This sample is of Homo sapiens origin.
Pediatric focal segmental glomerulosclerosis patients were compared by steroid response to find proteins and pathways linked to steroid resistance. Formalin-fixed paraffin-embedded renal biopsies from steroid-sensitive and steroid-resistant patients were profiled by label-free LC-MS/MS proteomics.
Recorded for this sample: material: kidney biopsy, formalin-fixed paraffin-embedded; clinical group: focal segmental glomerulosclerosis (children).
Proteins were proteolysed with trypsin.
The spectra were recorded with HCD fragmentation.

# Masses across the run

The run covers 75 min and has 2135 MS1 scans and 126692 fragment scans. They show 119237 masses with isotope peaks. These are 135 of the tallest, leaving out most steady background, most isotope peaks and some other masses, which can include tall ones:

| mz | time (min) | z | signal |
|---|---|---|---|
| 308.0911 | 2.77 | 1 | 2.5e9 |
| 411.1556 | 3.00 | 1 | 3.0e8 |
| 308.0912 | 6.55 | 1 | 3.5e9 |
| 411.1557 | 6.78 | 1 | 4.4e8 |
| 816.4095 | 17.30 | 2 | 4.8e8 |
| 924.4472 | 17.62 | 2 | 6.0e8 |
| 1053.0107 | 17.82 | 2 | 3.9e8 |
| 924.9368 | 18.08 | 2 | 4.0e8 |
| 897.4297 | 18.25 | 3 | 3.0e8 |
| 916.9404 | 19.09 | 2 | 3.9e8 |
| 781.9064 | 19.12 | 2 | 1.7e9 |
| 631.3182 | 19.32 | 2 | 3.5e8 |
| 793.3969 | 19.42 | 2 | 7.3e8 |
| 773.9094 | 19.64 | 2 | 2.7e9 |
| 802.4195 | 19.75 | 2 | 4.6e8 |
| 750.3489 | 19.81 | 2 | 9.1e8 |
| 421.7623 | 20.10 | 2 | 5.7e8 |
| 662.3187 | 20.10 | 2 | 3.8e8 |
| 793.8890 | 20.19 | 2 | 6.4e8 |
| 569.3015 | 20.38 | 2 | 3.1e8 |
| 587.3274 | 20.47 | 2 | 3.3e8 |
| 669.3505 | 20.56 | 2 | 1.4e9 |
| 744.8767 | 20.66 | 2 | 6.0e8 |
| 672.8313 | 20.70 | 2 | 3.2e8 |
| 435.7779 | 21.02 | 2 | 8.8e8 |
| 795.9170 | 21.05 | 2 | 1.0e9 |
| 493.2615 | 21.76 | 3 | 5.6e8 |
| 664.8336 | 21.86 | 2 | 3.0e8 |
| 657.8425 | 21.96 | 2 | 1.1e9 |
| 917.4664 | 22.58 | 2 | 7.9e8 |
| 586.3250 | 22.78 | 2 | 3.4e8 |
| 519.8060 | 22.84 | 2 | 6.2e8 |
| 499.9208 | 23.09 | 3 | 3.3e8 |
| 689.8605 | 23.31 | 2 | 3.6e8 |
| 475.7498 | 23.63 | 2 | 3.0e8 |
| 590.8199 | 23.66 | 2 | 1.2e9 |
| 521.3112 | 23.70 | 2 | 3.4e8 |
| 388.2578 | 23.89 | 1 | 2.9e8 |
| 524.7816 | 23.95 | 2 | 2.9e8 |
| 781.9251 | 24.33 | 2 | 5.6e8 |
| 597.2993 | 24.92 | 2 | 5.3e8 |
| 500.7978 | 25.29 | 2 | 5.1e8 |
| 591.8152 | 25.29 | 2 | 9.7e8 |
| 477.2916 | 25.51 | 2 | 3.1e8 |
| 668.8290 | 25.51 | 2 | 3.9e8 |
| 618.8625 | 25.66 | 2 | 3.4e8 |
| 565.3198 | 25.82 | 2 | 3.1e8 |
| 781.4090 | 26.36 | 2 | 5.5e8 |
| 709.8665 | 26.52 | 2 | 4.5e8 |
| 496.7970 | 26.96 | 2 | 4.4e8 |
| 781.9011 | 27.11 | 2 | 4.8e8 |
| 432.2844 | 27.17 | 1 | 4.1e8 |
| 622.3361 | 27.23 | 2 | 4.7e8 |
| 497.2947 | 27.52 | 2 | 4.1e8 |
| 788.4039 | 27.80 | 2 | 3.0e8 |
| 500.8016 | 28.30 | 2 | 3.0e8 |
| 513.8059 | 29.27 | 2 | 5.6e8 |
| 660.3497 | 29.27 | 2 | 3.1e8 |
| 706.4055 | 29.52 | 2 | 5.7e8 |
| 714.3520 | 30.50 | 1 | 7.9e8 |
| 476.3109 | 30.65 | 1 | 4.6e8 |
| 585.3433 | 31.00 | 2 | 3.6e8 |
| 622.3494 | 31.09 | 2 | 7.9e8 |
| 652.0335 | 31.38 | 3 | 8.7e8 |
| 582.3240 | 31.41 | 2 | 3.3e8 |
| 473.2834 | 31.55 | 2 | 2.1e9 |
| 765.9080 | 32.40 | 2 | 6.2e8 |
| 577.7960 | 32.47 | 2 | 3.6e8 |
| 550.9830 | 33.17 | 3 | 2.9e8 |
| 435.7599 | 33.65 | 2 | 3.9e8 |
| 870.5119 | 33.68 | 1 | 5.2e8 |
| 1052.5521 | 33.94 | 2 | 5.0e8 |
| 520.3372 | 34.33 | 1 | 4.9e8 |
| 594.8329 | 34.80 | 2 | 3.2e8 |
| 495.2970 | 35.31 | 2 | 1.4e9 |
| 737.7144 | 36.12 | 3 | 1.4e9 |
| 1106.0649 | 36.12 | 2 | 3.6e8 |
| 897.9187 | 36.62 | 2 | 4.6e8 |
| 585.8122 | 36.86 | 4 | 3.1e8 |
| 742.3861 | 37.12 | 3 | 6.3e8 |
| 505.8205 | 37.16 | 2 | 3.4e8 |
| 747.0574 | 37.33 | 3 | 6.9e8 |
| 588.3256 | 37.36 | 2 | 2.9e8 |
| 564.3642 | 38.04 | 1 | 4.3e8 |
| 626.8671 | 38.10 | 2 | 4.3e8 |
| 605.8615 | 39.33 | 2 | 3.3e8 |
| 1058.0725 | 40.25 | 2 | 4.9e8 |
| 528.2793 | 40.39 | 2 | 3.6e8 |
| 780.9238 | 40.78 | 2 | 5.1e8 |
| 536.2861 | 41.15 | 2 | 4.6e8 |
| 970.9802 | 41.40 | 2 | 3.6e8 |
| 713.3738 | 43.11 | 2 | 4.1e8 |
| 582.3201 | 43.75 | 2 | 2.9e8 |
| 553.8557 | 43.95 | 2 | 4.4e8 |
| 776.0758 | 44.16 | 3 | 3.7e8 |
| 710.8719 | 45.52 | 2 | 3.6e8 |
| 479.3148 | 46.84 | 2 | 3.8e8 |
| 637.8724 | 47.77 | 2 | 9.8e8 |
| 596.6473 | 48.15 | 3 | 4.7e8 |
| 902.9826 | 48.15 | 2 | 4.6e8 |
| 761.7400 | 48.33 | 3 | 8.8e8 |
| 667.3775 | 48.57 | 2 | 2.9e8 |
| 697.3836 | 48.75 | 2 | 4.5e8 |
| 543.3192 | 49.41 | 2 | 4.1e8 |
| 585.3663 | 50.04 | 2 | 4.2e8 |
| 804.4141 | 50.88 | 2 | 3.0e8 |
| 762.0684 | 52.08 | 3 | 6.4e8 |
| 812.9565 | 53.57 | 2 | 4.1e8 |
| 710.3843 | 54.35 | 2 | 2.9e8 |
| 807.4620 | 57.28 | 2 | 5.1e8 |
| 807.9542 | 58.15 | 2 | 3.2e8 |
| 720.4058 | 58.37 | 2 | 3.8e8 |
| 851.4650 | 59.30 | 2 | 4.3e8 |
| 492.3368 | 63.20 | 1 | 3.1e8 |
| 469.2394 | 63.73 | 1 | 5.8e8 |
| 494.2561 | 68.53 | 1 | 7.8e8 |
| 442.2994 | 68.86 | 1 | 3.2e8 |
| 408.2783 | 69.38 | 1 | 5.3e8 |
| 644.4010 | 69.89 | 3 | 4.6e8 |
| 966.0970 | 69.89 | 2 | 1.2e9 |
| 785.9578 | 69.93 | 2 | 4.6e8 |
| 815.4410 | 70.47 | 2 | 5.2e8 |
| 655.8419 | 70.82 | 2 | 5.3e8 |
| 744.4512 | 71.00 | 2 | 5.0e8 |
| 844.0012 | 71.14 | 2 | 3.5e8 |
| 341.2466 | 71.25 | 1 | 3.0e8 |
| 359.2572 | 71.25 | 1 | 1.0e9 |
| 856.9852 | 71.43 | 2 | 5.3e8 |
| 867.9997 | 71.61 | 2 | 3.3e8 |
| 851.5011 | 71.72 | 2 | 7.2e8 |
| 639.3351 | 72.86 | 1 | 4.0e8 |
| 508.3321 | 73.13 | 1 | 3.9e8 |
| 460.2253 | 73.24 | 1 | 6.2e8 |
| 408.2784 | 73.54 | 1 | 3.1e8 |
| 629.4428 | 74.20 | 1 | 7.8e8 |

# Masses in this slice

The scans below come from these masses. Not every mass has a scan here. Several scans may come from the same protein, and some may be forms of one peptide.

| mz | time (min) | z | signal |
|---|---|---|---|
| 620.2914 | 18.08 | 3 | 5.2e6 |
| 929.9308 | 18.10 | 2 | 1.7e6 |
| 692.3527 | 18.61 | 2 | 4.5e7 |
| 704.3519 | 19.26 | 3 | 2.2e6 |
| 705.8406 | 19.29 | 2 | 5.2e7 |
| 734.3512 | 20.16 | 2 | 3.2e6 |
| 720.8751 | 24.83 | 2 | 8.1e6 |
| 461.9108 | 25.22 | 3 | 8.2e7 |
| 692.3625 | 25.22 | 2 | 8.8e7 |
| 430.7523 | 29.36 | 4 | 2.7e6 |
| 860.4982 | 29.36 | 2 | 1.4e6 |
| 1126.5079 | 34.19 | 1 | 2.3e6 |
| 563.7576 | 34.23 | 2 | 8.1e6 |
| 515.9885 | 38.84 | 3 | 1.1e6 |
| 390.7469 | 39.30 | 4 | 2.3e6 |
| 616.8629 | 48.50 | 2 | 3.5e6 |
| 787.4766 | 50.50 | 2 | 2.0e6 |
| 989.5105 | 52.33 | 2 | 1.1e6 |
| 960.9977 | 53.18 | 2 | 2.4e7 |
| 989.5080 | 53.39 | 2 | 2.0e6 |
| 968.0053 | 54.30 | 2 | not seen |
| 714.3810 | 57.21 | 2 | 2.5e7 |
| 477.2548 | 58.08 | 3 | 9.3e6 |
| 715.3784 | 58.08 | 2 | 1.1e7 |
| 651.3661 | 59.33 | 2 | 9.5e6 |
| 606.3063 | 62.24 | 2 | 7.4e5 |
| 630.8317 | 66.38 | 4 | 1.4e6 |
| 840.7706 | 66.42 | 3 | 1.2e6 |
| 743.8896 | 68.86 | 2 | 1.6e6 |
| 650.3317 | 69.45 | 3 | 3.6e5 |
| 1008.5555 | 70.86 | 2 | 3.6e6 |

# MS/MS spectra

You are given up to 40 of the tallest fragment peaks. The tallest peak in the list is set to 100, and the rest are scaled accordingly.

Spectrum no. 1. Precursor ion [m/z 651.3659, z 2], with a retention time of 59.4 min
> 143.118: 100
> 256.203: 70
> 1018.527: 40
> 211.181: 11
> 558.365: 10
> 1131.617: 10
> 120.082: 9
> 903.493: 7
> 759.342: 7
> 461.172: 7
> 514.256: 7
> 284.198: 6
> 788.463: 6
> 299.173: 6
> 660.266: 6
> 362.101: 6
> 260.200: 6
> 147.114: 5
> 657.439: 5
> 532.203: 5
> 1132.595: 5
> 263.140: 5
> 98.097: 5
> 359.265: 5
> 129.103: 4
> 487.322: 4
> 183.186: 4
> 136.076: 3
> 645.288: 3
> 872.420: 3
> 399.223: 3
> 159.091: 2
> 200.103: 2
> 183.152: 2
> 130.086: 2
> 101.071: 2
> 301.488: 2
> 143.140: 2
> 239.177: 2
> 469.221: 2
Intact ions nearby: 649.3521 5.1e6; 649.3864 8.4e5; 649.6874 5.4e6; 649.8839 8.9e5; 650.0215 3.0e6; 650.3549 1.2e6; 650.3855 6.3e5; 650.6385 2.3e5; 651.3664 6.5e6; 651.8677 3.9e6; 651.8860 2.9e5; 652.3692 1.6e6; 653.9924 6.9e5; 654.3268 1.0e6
Suggested sequence: [+57.0215]-LIDDMVAQVLK
Est. probability: 85%
Runners-up: none
Peaks accounted for: {"101.07": "Imm-Q", "129.10": "y1-H2O", "130.09": "y1-NH3", "143.12": "a1", "147.11": "y1", "200.10": "AQ internal", "256.20": "a2", "260.20": "y2", "284.20": "b2", "299.17": "VAQ internal", "359.27": "y3", "362.10": "DDM internal", "399.22": "b3", "461.17": "DDMV internal", "487.32": "y4", "514.26": "b4", "558.37": "y5", "645.29": "b5", "657.44": "y6", "788.46": "y7", "903.49": "y8", "1018.53": "y9", "1131.62": "y10"}

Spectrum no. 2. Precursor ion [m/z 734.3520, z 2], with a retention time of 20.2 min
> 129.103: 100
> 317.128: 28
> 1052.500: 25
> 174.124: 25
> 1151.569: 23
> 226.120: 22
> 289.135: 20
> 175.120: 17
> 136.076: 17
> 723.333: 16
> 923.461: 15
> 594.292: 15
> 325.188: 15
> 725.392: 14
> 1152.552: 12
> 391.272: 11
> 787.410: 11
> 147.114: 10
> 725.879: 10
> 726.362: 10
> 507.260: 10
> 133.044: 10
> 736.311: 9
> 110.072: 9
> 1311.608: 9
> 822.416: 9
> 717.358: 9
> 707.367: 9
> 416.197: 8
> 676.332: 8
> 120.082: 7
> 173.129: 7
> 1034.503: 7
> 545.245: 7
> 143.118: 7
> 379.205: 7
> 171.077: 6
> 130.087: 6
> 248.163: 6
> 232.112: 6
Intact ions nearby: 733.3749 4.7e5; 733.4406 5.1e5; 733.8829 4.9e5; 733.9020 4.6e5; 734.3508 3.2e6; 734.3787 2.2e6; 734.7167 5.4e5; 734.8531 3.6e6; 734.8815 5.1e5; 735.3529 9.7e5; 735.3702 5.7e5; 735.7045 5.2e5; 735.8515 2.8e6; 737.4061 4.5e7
Suggested sequence: [+57.0215]-VC[+57.0215]VETVESGAMTK
Est. probability: 85%
Runners-up: none
Peaks accounted for: {"129.10": "a1", "130.09": "y1-NH3", "133.04": "Imm-C(cam)", "147.11": "y1", "248.16": "y2", "289.14": "a2", "317.13": "b2", "379.21": "y3", "416.20": "b3", "507.26": "y5", "545.25": "b4", "594.29": "y6", "723.33": "y7", "822.42": "y8", "923.46": "y9", "1034.50": "y10-H2O", "1052.50": "y10", "1151.57": "y11", "1311.61": "y12"}

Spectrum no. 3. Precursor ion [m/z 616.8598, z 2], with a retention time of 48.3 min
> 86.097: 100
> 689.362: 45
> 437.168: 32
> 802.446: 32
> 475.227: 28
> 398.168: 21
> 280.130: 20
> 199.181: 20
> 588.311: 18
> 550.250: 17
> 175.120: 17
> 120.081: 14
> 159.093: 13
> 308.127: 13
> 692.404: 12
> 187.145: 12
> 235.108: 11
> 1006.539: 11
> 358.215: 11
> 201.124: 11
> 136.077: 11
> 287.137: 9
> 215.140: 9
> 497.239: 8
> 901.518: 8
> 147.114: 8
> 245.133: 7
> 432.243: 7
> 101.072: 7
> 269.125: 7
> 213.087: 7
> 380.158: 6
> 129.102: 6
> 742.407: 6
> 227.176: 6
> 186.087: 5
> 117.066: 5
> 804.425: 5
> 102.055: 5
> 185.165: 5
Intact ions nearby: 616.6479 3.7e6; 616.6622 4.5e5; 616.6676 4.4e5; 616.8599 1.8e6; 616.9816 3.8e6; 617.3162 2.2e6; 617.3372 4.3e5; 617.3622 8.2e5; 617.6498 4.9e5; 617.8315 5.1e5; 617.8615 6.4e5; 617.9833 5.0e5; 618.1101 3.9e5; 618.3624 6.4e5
Suggested sequence: IIWQFIK[+27.9949]EK
Est. probability: 90%
Runners-up: none
Peaks accounted for: {"86.10": "Imm-L/I", "101.07": "Imm-Q", "102.06": "Imm-E", "120.08": "Imm-F", "129.10": "y1-H2O", "147.11": "y1", "159.09": "Imm-W", "199.18": "a2", "227.18": "b2", "432.24": "y3", "692.40": "y5", "802.45": "y6-H2O", "1006.54": "y7"}

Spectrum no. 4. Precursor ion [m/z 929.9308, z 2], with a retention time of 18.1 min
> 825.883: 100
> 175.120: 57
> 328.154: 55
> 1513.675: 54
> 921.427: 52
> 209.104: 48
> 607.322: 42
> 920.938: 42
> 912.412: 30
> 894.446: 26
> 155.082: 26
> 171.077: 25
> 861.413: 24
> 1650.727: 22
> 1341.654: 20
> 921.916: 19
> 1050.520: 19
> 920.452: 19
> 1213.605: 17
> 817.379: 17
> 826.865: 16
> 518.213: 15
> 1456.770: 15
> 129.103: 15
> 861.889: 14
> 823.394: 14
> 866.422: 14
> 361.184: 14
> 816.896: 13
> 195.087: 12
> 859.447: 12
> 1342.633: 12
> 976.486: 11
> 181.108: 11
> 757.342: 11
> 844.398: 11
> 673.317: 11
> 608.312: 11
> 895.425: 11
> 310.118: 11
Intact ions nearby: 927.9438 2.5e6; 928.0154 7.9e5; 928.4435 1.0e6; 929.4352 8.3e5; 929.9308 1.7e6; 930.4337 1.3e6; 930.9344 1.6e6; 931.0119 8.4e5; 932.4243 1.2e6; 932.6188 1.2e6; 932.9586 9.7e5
Suggested sequence: HAHGDQYK[+27.9949]ATDFVADR
Est. probability: 90%
Runners-up: none
Peaks accounted for: {"175.12": "y1", "181.11": "a2", "195.09": "HG internal", "209.10": "b2", "310.12": "HGD internal", "328.15": "b3-H2O", "361.18": "y3", "518.21": "b5", "607.32": "y5", "757.34": "y13 2+", "817.38": "y14-NH3 2+", "823.39": "y7", "825.88": "y14 2+", "861.41": "y15 2+", "894.45": "y8", "920.94": "parent-H2O 2+", "921.43": "parent-NH3 2+", "1050.52": "y9", "1213.61": "y10", "1341.65": "y11", "1513.68": "y13", "1650.73": "y14"}

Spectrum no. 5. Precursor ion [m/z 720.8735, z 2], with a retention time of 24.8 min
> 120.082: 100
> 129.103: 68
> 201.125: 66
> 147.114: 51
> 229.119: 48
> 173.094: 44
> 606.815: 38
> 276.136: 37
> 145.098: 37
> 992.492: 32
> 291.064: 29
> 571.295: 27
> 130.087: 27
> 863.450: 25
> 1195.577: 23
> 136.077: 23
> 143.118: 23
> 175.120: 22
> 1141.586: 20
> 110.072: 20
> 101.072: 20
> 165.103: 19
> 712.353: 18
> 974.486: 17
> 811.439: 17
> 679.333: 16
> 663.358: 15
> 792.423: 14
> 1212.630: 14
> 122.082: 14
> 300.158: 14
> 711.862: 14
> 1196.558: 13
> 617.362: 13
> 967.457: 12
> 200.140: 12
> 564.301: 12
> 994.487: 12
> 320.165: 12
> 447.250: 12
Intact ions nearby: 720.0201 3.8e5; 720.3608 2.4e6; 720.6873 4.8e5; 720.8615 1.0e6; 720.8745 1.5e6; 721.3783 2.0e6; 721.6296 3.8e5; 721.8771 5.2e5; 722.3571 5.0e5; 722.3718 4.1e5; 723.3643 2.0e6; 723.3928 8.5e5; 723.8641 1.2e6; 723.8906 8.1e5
Suggested sequence: DLAGC[+57.0215]IH[+57.0215]GLSNVK
Est. probability: 75%
Runners-up: none
Peaks accounted for: {"110.07": "Imm-H", "129.10": "y1-H2O", "130.09": "y1-NH3", "147.11": "y1", "201.13": "a2", "229.12": "b2", "300.16": "b3", "447.25": "y4", "571.30": "y10 2+", "606.82": "y11 2+", "617.36": "y6", "663.36": "y12 2+", "711.86": "parent-H2O 2+", "712.35": "parent-NH3 2+", "811.44": "y7", "994.49": "b9", "1141.59": "y10", "1195.58": "y11-NH3", "1212.63": "y11"}

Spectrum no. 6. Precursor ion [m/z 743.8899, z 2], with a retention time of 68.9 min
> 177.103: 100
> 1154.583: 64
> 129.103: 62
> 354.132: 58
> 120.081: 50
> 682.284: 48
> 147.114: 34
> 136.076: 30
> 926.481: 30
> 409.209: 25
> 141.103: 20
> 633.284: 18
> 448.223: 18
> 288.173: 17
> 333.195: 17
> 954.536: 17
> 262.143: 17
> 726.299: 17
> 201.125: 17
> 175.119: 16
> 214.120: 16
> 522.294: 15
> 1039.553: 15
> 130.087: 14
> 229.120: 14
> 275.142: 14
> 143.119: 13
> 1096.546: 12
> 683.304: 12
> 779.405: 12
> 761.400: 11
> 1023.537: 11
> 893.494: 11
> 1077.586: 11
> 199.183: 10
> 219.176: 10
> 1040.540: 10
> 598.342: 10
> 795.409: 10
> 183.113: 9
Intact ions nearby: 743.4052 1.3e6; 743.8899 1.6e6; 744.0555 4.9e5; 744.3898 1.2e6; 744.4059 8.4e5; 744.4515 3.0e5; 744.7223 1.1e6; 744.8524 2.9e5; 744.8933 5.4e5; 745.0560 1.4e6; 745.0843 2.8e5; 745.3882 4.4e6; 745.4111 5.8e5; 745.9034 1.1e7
Suggested sequence: [+57.0215]-FKDIFQEIFDK
Est. probability: 65%
Runners-up: FK[+57.0215]DIFQEIFDK (5%)
Too few site-determining ions to place the modification firmly.
Peaks accounted for (first sequence): {"120.08": "Imm-F", "129.10": "y1-H2O", "130.09": "y1-NH3", "147.11": "y1", "177.10": "a1", "201.13": "DI-CO internal", "229.12": "DI internal", "262.14": "y2", "333.20": "b2", "409.21": "y3", "448.22": "b3", "522.29": "y4", "779.41": "y6", "1039.55": "y8", "1154.58": "y9"}

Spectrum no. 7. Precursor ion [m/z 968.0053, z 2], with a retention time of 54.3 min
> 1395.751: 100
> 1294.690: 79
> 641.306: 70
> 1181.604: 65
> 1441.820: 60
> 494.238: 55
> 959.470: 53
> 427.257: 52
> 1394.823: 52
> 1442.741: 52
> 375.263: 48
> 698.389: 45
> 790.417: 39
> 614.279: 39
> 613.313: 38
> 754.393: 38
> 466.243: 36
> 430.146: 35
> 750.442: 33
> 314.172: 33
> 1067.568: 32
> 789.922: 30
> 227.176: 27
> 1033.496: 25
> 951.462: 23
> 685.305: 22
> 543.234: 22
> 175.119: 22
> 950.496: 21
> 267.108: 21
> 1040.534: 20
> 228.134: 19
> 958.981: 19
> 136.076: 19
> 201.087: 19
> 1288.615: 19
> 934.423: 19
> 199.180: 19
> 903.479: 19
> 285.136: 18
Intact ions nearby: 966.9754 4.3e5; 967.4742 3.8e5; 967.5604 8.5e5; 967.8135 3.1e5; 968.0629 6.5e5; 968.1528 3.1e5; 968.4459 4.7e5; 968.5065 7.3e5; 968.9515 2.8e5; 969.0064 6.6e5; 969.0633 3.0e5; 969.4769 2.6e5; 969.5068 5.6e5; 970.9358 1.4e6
Suggested sequence: no peptide assigned

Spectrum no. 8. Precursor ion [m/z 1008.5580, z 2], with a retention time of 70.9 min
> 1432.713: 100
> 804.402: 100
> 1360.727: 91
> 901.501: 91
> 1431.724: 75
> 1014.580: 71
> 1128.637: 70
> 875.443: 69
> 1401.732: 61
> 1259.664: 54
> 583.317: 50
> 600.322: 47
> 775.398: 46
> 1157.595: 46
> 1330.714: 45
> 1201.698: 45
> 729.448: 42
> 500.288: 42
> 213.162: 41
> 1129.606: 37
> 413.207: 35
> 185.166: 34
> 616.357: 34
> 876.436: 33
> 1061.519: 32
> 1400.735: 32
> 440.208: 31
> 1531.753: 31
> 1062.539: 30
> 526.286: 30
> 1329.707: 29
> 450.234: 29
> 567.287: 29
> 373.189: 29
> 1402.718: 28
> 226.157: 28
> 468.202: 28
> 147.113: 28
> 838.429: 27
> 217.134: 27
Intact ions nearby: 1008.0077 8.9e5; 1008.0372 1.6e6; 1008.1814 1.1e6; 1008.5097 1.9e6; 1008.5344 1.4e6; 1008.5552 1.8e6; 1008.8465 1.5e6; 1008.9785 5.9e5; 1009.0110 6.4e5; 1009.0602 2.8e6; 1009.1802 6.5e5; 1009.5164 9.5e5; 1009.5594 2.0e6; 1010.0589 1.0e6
Suggested sequence: VLAGPFATMNLGDLGAEVIK
Est. probability: 99%
Runners-up: none
Peaks accounted for: {"147.11": "y1", "185.17": "a2", "213.16": "b2", "373.19": "AGPF internal", "616.36": "y6", "729.45": "y7", "838.43": "y16 2+", "901.50": "y9", "1014.58": "y10", "1128.64": "y11", "1259.66": "y12", "1360.73": "y13", "1400.74": "b14", "1431.72": "y14"}

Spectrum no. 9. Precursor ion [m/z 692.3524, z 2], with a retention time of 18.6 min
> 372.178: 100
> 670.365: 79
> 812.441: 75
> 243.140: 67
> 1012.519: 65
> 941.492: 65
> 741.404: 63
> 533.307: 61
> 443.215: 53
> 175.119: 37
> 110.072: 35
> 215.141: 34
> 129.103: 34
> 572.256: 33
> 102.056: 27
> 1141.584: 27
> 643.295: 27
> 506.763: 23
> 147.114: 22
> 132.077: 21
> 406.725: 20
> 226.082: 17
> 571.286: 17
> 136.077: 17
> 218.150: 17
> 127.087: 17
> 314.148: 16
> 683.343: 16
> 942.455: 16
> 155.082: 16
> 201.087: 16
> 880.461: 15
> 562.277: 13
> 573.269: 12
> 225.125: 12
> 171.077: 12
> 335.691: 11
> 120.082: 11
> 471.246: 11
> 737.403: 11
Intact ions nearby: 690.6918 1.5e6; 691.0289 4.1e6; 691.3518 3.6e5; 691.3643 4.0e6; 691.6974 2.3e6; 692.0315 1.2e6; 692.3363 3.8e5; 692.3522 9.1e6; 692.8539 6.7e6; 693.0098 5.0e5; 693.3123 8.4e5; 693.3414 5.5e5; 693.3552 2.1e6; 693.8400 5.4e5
Suggested sequence: [+27.9949]-TIEAEAAHGTVTR
Est. probability: 90%
Runners-up: none
Peaks accounted for: {"102.06": "a1", "110.07": "Imm-H", "175.12": "y1", "201.09": "EA internal", "215.14": "a2", "225.13": "b2-H2O", "335.69": "y6 2+", "372.18": "b3", "406.73": "y8 2+", "443.22": "b4", "471.25": "y9 2+", "506.76": "y10 2+", "533.31": "y5", "562.28": "y11-H2O 2+", "571.29": "y11 2+", "572.26": "b5", "643.30": "b6", "670.37": "y6", "683.34": "parent-H2O 2+", "741.40": "y7", "812.44": "y8", "941.49": "y9", "1012.52": "y10"}

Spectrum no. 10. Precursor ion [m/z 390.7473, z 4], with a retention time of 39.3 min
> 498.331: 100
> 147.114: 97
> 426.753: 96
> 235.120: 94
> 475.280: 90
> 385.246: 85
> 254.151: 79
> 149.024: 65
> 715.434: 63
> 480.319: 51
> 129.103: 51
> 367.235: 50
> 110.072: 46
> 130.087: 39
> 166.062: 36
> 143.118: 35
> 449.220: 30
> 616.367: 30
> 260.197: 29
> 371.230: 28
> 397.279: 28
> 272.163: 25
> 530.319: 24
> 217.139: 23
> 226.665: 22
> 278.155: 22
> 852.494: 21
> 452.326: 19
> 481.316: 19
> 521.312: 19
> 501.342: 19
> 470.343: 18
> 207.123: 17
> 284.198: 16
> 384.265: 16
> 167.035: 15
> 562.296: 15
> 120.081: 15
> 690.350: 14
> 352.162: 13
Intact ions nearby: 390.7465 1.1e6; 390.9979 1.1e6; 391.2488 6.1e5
Suggested sequence: EK[+14.0157]LILPHVDIQLK
Est. probability: 65%
Runners-up: E[+14.0157]KLILPHVDIQLK (25%)
Too few site-determining ions to place the modification firmly.
Peaks accounted for (first sequence): {"110.07": "Imm-H", "129.10": "y1-H2O", "130.09": "y1-NH3", "147.11": "y1", "235.12": "PH internal", "254.15": "b2-H2O", "260.20": "y2", "272.16": "b2", "352.16": "HVD internal", "367.24": "b3-H2O", "371.23": "y3-NH3", "385.25": "b3", "426.75": "y7 2+", "475.28": "y8 2+", "480.32": "b4-H2O", "498.33": "b4", "501.34": "y4", "521.31": "b9-H2O 2+", "530.32": "b9 2+", "616.37": "y5", "715.43": "y6", "852.49": "y7"}

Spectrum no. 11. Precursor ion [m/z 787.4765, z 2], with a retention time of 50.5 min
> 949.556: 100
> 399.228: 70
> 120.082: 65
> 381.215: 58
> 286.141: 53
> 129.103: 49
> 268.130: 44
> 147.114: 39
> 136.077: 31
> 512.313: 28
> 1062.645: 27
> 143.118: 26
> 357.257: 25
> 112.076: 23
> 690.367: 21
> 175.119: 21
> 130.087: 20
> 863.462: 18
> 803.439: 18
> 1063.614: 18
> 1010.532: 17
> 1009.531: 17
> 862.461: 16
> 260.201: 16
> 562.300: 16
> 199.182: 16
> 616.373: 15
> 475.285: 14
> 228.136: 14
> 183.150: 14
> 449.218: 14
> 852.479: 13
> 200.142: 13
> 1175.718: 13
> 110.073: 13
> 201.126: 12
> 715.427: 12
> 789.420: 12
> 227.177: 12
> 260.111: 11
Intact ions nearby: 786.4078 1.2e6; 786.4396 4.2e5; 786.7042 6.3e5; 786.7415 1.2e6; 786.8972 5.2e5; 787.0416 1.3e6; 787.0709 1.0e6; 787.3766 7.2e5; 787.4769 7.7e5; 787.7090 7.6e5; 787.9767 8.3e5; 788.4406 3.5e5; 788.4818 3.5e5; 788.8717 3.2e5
Suggested sequence: EK[+27.9949]LILPHVDIQLK
Est. probability: 80%
Runners-up: [+27.9949]-EKLILPHVDIQLK (5%)
Too few site-determining ions to place the modification firmly.
Peaks accounted for (first sequence): {"110.07": "Imm-H", "129.10": "y1-H2O", "130.09": "y1-NH3", "147.11": "y1", "199.18": "LI-CO internal", "227.18": "LI internal", "260.20": "y2", "268.13": "b2-H2O", "286.14": "b2", "381.22": "b3-H2O", "399.23": "b3", "449.22": "PHVD internal", "475.29": "y8 2+", "512.31": "b4", "562.30": "PHVDI internal", "616.37": "y5", "690.37": "PHVDIQ internal", "715.43": "y6", "949.56": "y8", "1062.65": "y9", "1175.72": "y10"}

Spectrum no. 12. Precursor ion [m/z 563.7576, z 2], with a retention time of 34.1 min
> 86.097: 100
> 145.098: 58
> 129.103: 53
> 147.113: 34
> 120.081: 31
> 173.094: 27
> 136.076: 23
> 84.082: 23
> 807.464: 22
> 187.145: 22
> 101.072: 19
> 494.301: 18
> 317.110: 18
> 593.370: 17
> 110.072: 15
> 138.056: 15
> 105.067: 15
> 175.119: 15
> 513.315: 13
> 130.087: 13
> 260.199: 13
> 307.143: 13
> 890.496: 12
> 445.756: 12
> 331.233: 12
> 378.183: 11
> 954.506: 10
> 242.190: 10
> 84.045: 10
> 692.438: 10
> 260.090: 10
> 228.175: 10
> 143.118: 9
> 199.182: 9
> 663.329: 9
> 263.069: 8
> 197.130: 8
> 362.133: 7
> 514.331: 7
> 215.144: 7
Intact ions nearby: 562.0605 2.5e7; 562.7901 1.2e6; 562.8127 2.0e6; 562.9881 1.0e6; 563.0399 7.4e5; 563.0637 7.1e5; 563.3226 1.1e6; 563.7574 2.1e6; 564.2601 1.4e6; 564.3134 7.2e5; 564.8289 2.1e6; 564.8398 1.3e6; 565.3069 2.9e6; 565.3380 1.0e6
Suggested sequence: [+27.9949]-SSGGFVWAC[+57.0215]K
Est. probability: 90%
Runners-up: none
Peaks accounted for: {"84.08": "Imm-K-NH3", "120.08": "Imm-F", "129.10": "y1-H2O", "130.09": "y1-NH3", "147.11": "y1", "260.09": "b3", "307.14": "y2", "317.11": "b4", "378.18": "y3", "663.33": "y5"}

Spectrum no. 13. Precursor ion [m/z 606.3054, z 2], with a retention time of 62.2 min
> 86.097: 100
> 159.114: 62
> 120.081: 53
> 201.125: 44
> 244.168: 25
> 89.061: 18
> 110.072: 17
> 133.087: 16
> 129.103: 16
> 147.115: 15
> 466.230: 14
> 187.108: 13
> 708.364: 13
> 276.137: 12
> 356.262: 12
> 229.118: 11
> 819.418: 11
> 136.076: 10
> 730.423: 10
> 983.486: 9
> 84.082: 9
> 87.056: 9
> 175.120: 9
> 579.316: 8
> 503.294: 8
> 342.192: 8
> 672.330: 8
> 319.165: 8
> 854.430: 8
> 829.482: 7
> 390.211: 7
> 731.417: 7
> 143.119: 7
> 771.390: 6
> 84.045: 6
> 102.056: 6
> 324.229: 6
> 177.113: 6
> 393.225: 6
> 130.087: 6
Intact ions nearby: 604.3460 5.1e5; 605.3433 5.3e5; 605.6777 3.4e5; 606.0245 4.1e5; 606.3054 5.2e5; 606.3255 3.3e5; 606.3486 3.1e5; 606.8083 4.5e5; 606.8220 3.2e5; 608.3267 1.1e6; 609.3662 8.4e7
Suggested sequence: DIFQEIFD[+57.0215]K
Est. probability: 90%
Runners-up: none
Peaks accounted for: {"84.05": "Imm-E-H2O", "84.08": "Imm-K-NH3", "86.10": "Imm-L/I", "102.06": "Imm-E", "120.08": "Imm-F", "129.10": "y1-H2O", "130.09": "y1-NH3", "147.12": "y1", "201.13": "a2", "229.12": "b2", "276.14": "FQ internal", "319.17": "y2", "466.23": "y3", "579.32": "y4", "708.36": "y5", "983.49": "y7"}

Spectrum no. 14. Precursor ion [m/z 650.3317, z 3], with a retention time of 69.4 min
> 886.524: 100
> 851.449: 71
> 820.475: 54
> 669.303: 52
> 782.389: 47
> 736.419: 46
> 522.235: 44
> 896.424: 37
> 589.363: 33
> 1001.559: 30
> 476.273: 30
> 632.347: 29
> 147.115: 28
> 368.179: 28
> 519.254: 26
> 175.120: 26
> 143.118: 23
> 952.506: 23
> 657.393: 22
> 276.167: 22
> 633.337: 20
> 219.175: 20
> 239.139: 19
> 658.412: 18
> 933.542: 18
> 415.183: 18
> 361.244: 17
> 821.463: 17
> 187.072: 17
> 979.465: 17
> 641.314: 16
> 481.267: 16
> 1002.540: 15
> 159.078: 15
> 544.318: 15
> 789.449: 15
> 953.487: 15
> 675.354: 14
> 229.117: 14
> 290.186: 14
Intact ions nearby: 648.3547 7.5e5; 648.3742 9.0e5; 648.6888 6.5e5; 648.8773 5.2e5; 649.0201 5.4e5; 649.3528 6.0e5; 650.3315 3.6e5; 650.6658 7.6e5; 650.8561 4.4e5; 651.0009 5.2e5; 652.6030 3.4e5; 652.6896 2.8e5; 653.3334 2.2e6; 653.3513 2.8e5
Suggested sequence: [+27.9949]-LNEHFLNTTDFLDTIK
Est. probability: 85%
Runners-up: none
Peaks accounted for: {"147.12": "y1", "361.24": "y3", "476.27": "y4", "522.24": "b4", "589.36": "y5", "669.30": "b5", "736.42": "y6", "782.39": "b6", "851.45": "y7", "896.42": "b7", "952.51": "y8", "979.47": "b8-H2O"}

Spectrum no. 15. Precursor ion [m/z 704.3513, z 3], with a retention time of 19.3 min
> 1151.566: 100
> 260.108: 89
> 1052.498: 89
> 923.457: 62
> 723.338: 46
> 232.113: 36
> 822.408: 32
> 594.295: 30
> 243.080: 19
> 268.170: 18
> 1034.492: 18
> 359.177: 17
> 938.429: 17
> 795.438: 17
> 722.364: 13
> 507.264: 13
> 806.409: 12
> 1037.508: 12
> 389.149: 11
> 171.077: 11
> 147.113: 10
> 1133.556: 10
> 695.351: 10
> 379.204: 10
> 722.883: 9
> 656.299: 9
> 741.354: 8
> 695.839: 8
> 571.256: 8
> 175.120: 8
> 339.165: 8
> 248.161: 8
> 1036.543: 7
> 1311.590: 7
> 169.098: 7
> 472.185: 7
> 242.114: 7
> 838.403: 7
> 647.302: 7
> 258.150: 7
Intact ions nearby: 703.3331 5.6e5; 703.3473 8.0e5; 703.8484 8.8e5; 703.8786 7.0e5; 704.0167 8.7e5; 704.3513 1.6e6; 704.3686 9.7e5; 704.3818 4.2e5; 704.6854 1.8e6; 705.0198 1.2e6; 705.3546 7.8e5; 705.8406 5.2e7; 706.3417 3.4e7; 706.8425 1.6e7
Against scan 2, the neutral mass is about 643.34 Da heavier. Shared peaks include scan 2's y5, y6, y7, y8, y9, y10, y11 and y12.
Suggested sequence: AQMLEKVC[+57.0215]VETVESGAMTK
Est. probability: 99%
Runners-up: none
Peaks accounted for: {"147.11": "y1", "232.11": "QM-CO internal", "248.16": "y2", "260.11": "QM internal", "359.18": "VC[+57.0215]V internal", "379.20": "y3", "389.15": "C[+57.0215]VE internal", "507.26": "y5", "594.30": "y6", "647.30": "y12-H2O 2+", "656.30": "y12 2+", "723.34": "y7", "822.41": "y8", "923.46": "y9", "1034.49": "y10-H2O", "1052.50": "y10", "1133.56": "y11-H2O", "1151.57": "y11", "1311.59": "y12"}

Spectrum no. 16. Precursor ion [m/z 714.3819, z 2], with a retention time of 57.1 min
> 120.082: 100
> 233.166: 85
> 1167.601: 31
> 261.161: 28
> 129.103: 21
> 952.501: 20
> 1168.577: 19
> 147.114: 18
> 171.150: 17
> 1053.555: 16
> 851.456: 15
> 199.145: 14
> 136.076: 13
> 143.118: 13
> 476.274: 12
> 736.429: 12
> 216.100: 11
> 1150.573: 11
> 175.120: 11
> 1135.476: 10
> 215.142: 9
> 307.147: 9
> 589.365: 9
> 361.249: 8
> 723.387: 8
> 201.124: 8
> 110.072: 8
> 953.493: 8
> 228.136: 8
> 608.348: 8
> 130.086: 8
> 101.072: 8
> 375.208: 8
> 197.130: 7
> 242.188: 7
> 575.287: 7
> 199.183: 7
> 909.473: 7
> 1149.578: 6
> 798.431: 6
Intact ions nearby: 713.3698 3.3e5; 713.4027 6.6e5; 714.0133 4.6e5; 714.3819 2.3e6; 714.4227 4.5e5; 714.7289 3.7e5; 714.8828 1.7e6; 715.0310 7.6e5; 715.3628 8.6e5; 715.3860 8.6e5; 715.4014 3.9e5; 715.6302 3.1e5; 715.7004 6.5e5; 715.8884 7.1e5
Relative to scan 14, the neutral mass is about 521.22 Da lighter. The peaks in common include scan 14's y1, y3, y4, y5, y6, y7 and y8. Shifted by that mass: scan 14's b6 to 261.16 (b2 here), b7 to 375.21 (b3 here).
Suggested sequence: FLNTTDFLDTIK
Est. probability: 99%
Runners-up: none
Peaks accounted for: {"120.08": "Imm-F", "129.10": "y1-H2O", "130.09": "y1-NH3", "147.11": "y1", "197.13": "TI-H2O internal", "215.14": "TI internal", "216.10": "NT internal", "228.14": "LN internal", "233.17": "a2", "242.19": "y2-H2O", "261.16": "b2", "361.25": "y3", "375.21": "b3", "476.27": "y4", "575.29": "y10-H2O 2+", "589.37": "y5", "736.43": "y6", "851.46": "y7", "952.50": "y8", "1053.56": "y9", "1149.58": "y10-H2O", "1150.57": "y10-NH3", "1167.60": "y10", "1168.58": "b10"}

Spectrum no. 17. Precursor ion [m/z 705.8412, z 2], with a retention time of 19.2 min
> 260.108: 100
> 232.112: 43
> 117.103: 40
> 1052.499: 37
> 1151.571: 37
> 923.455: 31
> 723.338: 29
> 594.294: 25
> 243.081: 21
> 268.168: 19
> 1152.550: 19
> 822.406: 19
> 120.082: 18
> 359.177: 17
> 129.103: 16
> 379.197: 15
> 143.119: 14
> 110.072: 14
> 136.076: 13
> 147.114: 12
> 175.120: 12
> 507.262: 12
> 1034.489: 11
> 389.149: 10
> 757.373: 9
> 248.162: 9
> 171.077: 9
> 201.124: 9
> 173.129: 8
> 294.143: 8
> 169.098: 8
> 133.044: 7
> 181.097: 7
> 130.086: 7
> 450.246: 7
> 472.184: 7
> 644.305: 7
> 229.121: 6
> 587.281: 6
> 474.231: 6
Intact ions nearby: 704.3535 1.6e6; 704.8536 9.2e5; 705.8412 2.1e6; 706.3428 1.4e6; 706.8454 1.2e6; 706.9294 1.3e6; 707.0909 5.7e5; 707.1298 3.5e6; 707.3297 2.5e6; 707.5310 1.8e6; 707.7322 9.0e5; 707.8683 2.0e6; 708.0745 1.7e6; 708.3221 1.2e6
Compared with scan 2, the neutral mass is about 57.02 Da lighter. Recurring here: scan 2's y2, y5, y6, y7, y8, y9, y10 and y11. Moved by the same mass: that scan's b2 to 260.11, b3 to 359.18.
Suggested sequence: VC[+57.0215]VETVESGAMTK
Est. probability: 99%
Runners-up: none
Peaks accounted for: {"129.10": "y1-H2O", "130.09": "y1-NH3", "133.04": "Imm-C(cam)", "147.11": "y1", "173.13": "TV-CO internal", "201.12": "TV internal", "229.12": "VE internal", "232.11": "a2", "248.16": "y2", "260.11": "b2", "359.18": "b3", "389.15": "C[+57.0215]VE internal", "507.26": "y5", "594.29": "y6", "723.34": "y7", "822.41": "y8", "923.46": "y9", "1034.49": "y10-H2O", "1052.50": "y10", "1151.57": "y11"}

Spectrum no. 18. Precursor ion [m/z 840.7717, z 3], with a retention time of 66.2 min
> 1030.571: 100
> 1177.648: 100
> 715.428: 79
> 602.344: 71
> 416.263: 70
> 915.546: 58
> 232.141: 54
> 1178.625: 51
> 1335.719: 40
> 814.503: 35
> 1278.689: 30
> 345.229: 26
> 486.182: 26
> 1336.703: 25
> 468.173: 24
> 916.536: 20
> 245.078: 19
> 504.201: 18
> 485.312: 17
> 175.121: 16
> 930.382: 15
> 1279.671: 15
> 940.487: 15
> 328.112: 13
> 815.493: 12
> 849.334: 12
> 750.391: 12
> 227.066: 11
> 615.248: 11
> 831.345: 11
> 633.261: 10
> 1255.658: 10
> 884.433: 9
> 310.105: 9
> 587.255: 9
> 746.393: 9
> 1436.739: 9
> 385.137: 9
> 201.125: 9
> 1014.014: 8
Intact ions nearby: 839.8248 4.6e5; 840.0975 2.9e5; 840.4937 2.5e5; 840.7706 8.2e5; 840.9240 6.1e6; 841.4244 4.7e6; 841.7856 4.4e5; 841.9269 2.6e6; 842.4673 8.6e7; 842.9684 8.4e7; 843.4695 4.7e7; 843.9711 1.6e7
Suggested sequence: LNEHFLNTTDFLDTIK[+14.0157]SNLDR
Est. probability: 20%
Runners-up: LNEHFLNTTDFLD[+14.0157]TIKSNLDR (5%); LNEHFLNTTDFLDTIKSNLD[+14.0157]R (5%)
Too few site-determining ions to place the modification firmly.
Peaks accounted for (first sequence): {"175.12": "y1", "940.49": "y16 2+", "1014.01": "y17 2+", "1335.72": "y11"}

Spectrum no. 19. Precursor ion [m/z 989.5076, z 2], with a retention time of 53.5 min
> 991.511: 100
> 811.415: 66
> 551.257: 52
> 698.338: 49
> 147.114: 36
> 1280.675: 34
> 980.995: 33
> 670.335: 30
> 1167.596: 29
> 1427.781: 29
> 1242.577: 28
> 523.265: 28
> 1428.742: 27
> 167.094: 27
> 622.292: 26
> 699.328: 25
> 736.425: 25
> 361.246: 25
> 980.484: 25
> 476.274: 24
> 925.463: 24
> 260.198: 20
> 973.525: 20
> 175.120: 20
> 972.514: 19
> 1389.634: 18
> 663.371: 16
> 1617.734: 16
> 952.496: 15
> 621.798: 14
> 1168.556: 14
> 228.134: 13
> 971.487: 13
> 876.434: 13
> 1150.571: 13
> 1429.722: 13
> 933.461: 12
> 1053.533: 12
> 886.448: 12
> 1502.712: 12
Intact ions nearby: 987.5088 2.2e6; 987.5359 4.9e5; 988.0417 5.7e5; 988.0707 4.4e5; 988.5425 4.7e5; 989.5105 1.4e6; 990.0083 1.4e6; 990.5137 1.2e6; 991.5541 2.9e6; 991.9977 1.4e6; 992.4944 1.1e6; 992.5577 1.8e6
Against scan 14, this peptide measures about 29.03 Da heavier. Recurring here: that scan's y1, y3, y4, y6 and y8. Shifted by that mass: scan 14's b4 to 551.26, b5 to 698.34, b6 to 811.42, b7 to 925.46.
Suggested sequence: LNEH[+57.0215]FLNTTDFLDTIK
Est. probability: 50%
Runners-up: [+57.0215]-LNEHFLNTTDFLDTIK (15%); LNE[+57.0215]HFLNTTDFLDTIK (5%)
Too few site-determining ions to place the modification firmly.
Peaks accounted for (first sequence): {"147.11": "y1", "228.13": "b2", "260.20": "y2", "361.25": "y3", "476.27": "y4", "523.27": "a4", "551.26": "b4", "621.80": "b10 2+", "670.34": "a5", "698.34": "b5", "736.43": "y6", "811.42": "b6", "925.46": "b7", "952.50": "y8", "980.48": "parent-H2O 2+", "981.00": "parent-NH3 2+", "1053.53": "y9", "1150.57": "y10-NH3", "1167.60": "y10", "1242.58": "b10", "1280.68": "y11", "1389.63": "b11", "1502.71": "b12", "1617.73": "b13"}

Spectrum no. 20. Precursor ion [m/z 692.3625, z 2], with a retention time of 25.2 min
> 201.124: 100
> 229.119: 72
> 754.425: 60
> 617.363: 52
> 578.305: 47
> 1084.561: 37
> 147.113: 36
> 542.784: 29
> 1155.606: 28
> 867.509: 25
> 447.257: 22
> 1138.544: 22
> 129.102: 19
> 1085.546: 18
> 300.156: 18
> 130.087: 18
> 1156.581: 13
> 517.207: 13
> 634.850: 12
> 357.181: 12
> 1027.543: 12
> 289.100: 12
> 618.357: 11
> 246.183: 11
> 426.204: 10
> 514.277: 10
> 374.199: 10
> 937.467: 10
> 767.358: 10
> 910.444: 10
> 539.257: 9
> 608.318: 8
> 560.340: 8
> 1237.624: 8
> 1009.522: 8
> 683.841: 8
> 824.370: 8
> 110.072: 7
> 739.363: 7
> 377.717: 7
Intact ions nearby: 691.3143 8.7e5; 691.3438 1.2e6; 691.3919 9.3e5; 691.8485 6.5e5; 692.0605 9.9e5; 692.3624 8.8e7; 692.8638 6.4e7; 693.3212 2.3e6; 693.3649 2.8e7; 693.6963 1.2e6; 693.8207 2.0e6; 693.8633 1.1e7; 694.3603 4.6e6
Suggested sequence: DLAGC[+57.0215]IHGLSNVK
Est. probability: 99%
Runners-up: none
Peaks accounted for: {"110.07": "Imm-H", "129.10": "y1-H2O", "130.09": "y1-NH3", "147.11": "y1", "201.12": "a2", "229.12": "b2", "246.18": "y2", "289.10": "AGC[+57.0215] internal", "300.16": "b3", "357.18": "b4", "377.72": "y7 2+", "447.26": "y4", "514.28": "y9 2+", "517.21": "b5", "542.78": "y10 2+", "560.34": "y5", "578.31": "y11 2+", "617.36": "y6", "634.85": "y12 2+", "683.84": "parent-NH3 2+", "739.36": "a7", "754.43": "y7", "767.36": "b7", "824.37": "b8", "867.51": "y8", "937.47": "b9", "1009.52": "y9-H2O", "1027.54": "y9", "1084.56": "y10", "1138.54": "b11", "1155.61": "y11", "1237.62": "b12"}

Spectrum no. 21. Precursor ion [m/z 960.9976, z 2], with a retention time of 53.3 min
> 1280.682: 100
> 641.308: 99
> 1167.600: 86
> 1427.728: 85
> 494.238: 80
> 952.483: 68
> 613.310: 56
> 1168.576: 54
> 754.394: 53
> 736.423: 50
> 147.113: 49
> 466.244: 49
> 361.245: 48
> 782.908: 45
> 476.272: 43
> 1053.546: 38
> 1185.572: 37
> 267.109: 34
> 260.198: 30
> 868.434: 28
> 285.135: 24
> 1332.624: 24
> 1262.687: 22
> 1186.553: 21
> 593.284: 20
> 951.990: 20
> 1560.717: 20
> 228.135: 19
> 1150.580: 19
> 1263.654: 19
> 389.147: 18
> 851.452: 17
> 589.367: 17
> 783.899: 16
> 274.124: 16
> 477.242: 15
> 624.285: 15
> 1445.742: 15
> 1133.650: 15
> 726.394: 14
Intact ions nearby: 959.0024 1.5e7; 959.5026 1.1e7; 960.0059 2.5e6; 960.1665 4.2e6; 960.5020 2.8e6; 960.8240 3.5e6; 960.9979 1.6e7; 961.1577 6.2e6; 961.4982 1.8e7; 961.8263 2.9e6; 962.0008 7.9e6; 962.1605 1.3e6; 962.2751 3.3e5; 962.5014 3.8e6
Compared with scan 14, this peptide measures about 27.99 Da lighter. Recurring here: that scan's y1, y3, y4, y5, y6 and y7. Moved by the same mass: scan 14's b4 to 494.24, b5 to 641.31, b6 to 754.39, b7 to 868.43.
Suggested sequence: LNEHFLNTTDFLDTIK
Est. probability: 99%
Runners-up: none
Peaks accounted for: {"147.11": "y1", "228.14": "b2", "260.20": "y2", "267.11": "EH internal", "285.14": "HF internal", "361.25": "y3", "466.24": "a4", "476.27": "y4", "494.24": "b4", "589.37": "y5", "593.28": "b10 2+", "613.31": "a5", "624.29": "b5-NH3", "641.31": "b5", "726.39": "a6", "736.42": "y6", "754.39": "b6", "782.91": "y13 2+", "851.45": "y7", "868.43": "b7", "951.99": "parent-H2O 2+", "1053.55": "y9", "1150.58": "y10-NH3", "1167.60": "y10", "1185.57": "b10", "1262.69": "y11-H2O", "1263.65": "y11-NH3", "1280.68": "y11", "1332.62": "b11", "1427.73": "y12", "1560.72": "b13"}

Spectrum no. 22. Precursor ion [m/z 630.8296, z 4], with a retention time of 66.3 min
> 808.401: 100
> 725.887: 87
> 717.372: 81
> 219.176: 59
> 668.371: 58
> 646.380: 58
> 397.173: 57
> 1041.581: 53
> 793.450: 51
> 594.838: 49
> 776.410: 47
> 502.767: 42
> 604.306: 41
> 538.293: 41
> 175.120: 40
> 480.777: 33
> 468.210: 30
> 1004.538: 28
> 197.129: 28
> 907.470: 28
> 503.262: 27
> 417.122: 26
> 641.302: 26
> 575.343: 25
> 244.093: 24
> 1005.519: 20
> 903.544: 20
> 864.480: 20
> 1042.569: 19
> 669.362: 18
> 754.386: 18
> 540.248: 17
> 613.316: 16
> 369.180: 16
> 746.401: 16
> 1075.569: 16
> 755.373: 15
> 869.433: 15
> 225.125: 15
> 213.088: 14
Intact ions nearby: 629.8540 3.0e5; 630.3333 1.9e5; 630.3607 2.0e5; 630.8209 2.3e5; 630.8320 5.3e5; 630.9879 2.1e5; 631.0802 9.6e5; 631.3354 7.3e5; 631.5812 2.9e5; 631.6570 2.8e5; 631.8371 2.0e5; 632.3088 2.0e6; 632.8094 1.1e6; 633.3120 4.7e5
Against scan 21, the neutral mass is about 599.31 Da heavier. Recurring here: that scan's b5 and b6. Shifted by that mass: that scan's y4 to 1075.57 (y9 here).
Suggested sequence: LNEHFLNTTDFLDTIK[+14.0157]SNLDR
Est. probability: 85%
Runners-up: none
Peaks accounted for: {"175.12": "y1", "244.09": "NE internal", "369.18": "b6-NH3 2+", "480.78": "y8 2+", "538.29": "y9 2+", "594.84": "y10 2+", "604.31": "y5", "641.30": "b5", "668.37": "y11 2+", "717.37": "y12-NH3 2+", "725.89": "y12 2+", "746.40": "y6", "754.39": "b6", "776.41": "y13 2+", "1005.52": "y17-NH3 2+", "1075.57": "y9"}

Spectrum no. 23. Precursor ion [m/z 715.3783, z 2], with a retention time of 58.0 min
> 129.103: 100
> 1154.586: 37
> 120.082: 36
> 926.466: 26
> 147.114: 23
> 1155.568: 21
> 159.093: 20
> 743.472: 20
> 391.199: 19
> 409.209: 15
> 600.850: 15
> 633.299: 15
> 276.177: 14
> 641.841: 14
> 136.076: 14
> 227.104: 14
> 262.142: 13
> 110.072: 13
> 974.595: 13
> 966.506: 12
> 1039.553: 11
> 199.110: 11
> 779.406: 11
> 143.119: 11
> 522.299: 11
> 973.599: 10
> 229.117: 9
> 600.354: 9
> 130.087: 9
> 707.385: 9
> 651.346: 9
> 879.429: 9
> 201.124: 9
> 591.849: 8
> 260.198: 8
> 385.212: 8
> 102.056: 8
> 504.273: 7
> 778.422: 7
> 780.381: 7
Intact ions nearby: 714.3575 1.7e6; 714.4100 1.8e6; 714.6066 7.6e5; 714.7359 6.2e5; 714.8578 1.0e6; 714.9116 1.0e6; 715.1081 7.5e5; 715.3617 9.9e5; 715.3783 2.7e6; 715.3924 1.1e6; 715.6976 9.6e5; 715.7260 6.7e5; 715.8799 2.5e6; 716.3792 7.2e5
Suggested sequence: FKDIFQEIFDK
Est. probability: 99%
Runners-up: none
Peaks accounted for: {"102.06": "Imm-E", "120.08": "Imm-F", "129.10": "y1-H2O", "130.09": "y1-NH3", "147.11": "y1", "262.14": "y2", "391.20": "b3", "409.21": "y3", "522.30": "y4", "641.84": "y10 2+", "651.35": "b5", "779.41": "b6", "926.47": "y7", "1039.55": "y8", "1154.59": "y9"}

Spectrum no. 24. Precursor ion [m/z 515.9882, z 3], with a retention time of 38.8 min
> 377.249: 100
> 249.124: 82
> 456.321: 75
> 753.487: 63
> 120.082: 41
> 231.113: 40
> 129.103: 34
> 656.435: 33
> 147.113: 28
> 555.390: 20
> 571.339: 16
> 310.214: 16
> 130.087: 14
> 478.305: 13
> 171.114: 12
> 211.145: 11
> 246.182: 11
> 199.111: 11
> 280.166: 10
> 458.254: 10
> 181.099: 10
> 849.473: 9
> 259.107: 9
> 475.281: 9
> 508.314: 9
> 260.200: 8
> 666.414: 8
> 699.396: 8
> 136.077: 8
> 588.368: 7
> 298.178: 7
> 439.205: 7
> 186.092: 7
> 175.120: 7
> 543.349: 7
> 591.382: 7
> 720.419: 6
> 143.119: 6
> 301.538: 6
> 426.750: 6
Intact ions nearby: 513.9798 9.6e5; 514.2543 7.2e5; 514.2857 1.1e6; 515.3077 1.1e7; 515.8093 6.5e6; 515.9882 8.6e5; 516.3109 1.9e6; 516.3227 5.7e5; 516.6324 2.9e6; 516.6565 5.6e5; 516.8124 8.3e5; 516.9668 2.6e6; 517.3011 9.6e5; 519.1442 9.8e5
Suggested sequence: EKLILPHVDIQLK
Est. probability: 90%
Runners-up: none
Peaks accounted for: {"129.10": "y1-H2O", "130.09": "y1-NH3", "147.11": "y1", "260.20": "y2", "426.75": "y7 2+", "475.28": "y8 2+", "571.34": "b10-NH3 2+", "588.37": "y10 2+"}

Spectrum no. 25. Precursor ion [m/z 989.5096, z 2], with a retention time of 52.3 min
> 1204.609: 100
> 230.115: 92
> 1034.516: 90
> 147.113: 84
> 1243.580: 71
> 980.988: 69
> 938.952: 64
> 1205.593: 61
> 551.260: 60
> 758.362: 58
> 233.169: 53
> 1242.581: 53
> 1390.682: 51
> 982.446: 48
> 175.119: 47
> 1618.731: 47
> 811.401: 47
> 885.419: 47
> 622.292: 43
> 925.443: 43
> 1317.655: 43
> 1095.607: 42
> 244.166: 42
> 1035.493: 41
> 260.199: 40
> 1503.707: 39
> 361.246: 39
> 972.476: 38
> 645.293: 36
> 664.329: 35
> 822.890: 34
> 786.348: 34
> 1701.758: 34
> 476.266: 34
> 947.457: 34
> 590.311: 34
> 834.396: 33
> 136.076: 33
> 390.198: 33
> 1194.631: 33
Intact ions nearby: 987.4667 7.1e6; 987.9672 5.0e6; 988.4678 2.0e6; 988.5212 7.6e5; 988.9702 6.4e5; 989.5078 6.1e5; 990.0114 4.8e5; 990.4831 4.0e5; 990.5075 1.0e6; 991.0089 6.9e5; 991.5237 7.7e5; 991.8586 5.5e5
Suggested sequence: LNEH[+57.0215]FLNTTDFLDTIK
Est. probability: 40%
Runners-up: [+57.0215]-LNEHFLNTTDFLDTIK (30%)
Too few site-determining ions to place the modification firmly.
Peaks accounted for (first sequence): {"147.11": "y1", "260.20": "y2", "361.25": "y3", "551.26": "b4", "980.99": "parent-NH3 2+", "1242.58": "b10", "1243.58": "b10 13C"}

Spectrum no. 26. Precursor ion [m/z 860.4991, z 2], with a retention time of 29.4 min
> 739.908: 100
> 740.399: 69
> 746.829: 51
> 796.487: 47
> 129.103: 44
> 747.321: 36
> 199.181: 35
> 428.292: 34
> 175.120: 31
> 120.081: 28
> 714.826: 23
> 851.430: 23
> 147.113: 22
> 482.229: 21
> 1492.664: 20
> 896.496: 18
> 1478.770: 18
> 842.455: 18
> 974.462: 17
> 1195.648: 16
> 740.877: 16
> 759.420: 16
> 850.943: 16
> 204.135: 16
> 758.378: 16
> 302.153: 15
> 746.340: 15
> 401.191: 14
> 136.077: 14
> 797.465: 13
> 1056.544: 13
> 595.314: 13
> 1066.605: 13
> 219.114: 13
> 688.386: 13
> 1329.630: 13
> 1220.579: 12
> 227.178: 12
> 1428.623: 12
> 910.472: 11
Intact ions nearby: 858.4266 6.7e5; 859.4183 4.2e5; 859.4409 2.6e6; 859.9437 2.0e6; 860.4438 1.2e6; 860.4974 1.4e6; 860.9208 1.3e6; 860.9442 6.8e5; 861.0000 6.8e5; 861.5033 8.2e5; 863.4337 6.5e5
Suggested sequence: KLPSVEGLHAIVVSDR
Est. probability: 90%
Runners-up: none
Peaks accounted for: {"175.12": "y1", "739.91": "y14 2+", "896.50": "y8", "1066.61": "y10", "1195.65": "y11"}
Another precursor seems to contribute: FATASADGQIYIYDGK (2+), giving y1 147.11, y2 204.14, b2 219.11, y4 482.23, y5 595.31, y6 758.38, y9 1056.54, y12 1329.63

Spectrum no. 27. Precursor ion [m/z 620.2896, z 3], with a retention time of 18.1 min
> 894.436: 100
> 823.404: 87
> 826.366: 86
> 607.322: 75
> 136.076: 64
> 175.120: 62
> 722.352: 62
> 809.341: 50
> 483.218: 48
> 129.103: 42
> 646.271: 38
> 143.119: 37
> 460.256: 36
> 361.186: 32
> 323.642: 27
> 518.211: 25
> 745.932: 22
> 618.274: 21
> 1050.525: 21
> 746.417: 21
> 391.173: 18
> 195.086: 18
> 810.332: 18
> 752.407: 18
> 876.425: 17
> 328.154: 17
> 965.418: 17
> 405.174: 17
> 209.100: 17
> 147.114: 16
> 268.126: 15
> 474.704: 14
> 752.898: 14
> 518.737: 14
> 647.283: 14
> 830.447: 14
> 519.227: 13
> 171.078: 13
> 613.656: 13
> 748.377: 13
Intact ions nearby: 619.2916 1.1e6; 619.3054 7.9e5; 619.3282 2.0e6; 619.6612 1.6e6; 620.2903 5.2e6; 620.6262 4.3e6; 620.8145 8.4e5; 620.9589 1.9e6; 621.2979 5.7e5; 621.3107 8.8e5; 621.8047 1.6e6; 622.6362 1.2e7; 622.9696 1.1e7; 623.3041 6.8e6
The same neutral mass as scan 4, at another charge and at about the same time. The peaks in common include that scan's b2, b5, y1, y3, y5, y7, y8 and y9.
Suggested sequence: HAHGDQYK[+27.9949]ATDFVADR
Est. probability: 90%
Runners-up: none
Peaks accounted for: {"136.08": "Imm-Y", "175.12": "y1", "209.10": "b2", "323.64": "b6 2+", "328.15": "b3-H2O", "361.19": "y3", "405.17": "b7 2+", "460.26": "y4", "474.70": "b8-NH3 2+", "483.22": "b8 2+", "518.21": "b5", "518.74": "b9 2+", "607.32": "y5", "618.27": "a6", "646.27": "b6", "722.35": "y6", "809.34": "b7", "823.40": "y7", "876.43": "y8-H2O", "894.44": "y8", "965.42": "b8", "1050.53": "y9"}

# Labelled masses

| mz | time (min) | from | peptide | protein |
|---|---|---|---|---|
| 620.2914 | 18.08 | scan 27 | HAHGDQYK[+27.9949]ATDFVADR | IDH2 |
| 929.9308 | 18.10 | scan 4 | HAHGDQYK[+27.9949]ATDFVADR | IDH2 |
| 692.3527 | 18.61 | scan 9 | [+27.9949]-TIEAEAAHGTVTR | IDH2 |
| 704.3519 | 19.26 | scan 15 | AQMLEKVC[+57.0215]VETVESGAMTK | IDH2 |
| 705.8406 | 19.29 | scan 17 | VC[+57.0215]VETVESGAMTK | IDH2 |
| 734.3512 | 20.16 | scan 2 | [+57.0215]-VC[+57.0215]VETVESGAMTK | IDH2 |
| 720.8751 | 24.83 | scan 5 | DLAGC[+57.0215]IH[+57.0215]GLSNVK (uncertain) | IDH2, if the peptide is right |
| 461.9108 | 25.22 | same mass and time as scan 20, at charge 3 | DLAGC[+57.0215]IHGLSNVK | IDH2 |
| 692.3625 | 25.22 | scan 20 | DLAGC[+57.0215]IHGLSNVK | IDH2 |
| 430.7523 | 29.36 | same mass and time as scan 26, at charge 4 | KLPSVEGLHAIVVSDR | LAMTOR3 |
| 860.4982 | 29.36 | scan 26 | KLPSVEGLHAIVVSDR | LAMTOR3 |
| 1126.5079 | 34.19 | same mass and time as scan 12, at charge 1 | [+27.9949]-SSGGFVWAC[+57.0215]K | IDH2 |
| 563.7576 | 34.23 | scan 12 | [+27.9949]-SSGGFVWAC[+57.0215]K | IDH2 |
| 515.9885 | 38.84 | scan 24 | EKLILPHVDIQLK | IDH2 |
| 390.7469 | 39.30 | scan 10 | EK[+14.0157]LILPHVDIQLK (site uncertain) | IDH2 |
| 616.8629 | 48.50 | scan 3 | IIWQFIK[+27.9949]EK | IDH2 |
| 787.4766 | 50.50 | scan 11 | EK[+27.9949]LILPHVDIQLK (site uncertain) | IDH2 |
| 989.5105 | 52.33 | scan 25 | LNEH[+57.0215]FLNTTDFLDTIK (only a guess) | IDH2, if the peptide is right |
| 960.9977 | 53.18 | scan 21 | LNEHFLNTTDFLDTIK | IDH2 |
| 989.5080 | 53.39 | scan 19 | LNEH[+57.0215]FLNTTDFLDTIK (uncertain) | IDH2, if the peptide is right |
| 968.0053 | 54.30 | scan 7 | not assigned | - |
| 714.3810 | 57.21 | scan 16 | FLNTTDFLDTIK | IDH2 |
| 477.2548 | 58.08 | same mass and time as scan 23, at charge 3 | FKDIFQEIFDK | IDH2 |
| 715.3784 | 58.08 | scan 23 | FKDIFQEIFDK | IDH2 |
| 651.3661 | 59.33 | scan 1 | [+57.0215]-LIDDMVAQVLK | IDH2 |
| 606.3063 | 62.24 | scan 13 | DIFQEIFD[+57.0215]K | IDH2 |
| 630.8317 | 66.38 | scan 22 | LNEHFLNTTDFLDTIK[+14.0157]SNLDR | IDH2 |
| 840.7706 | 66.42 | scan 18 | LNEHFLNTTDFLDTIK[+14.0157]SNLDR (only a guess) | IDH2, if the peptide is right |
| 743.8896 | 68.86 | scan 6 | [+57.0215]-FKDIFQEIFDK (uncertain) | IDH2, if the peptide is right |
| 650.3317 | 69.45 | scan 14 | [+27.9949]-LNEHFLNTTDFLDTIK | IDH2 |
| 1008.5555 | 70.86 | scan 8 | VLAGPFATMNLGDLGAEVIK | SUGCT |

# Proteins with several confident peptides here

- Scans 1, 2, 3, 4, 9, 10, 11, 12, 13, 14, 15, 16, 17, 20, 21, 22, 23, 24 and 27: 14 peptides of Isocitrate dehydrogenase [NADP], mitochondrial (IDH2, P48735). These scans cover residues 61-80, 173-188, 262-272, 289-309, 341-353 and 395-447 of its 452 residues. Scans 5, 6, 18, 19 and 25 may belong here too.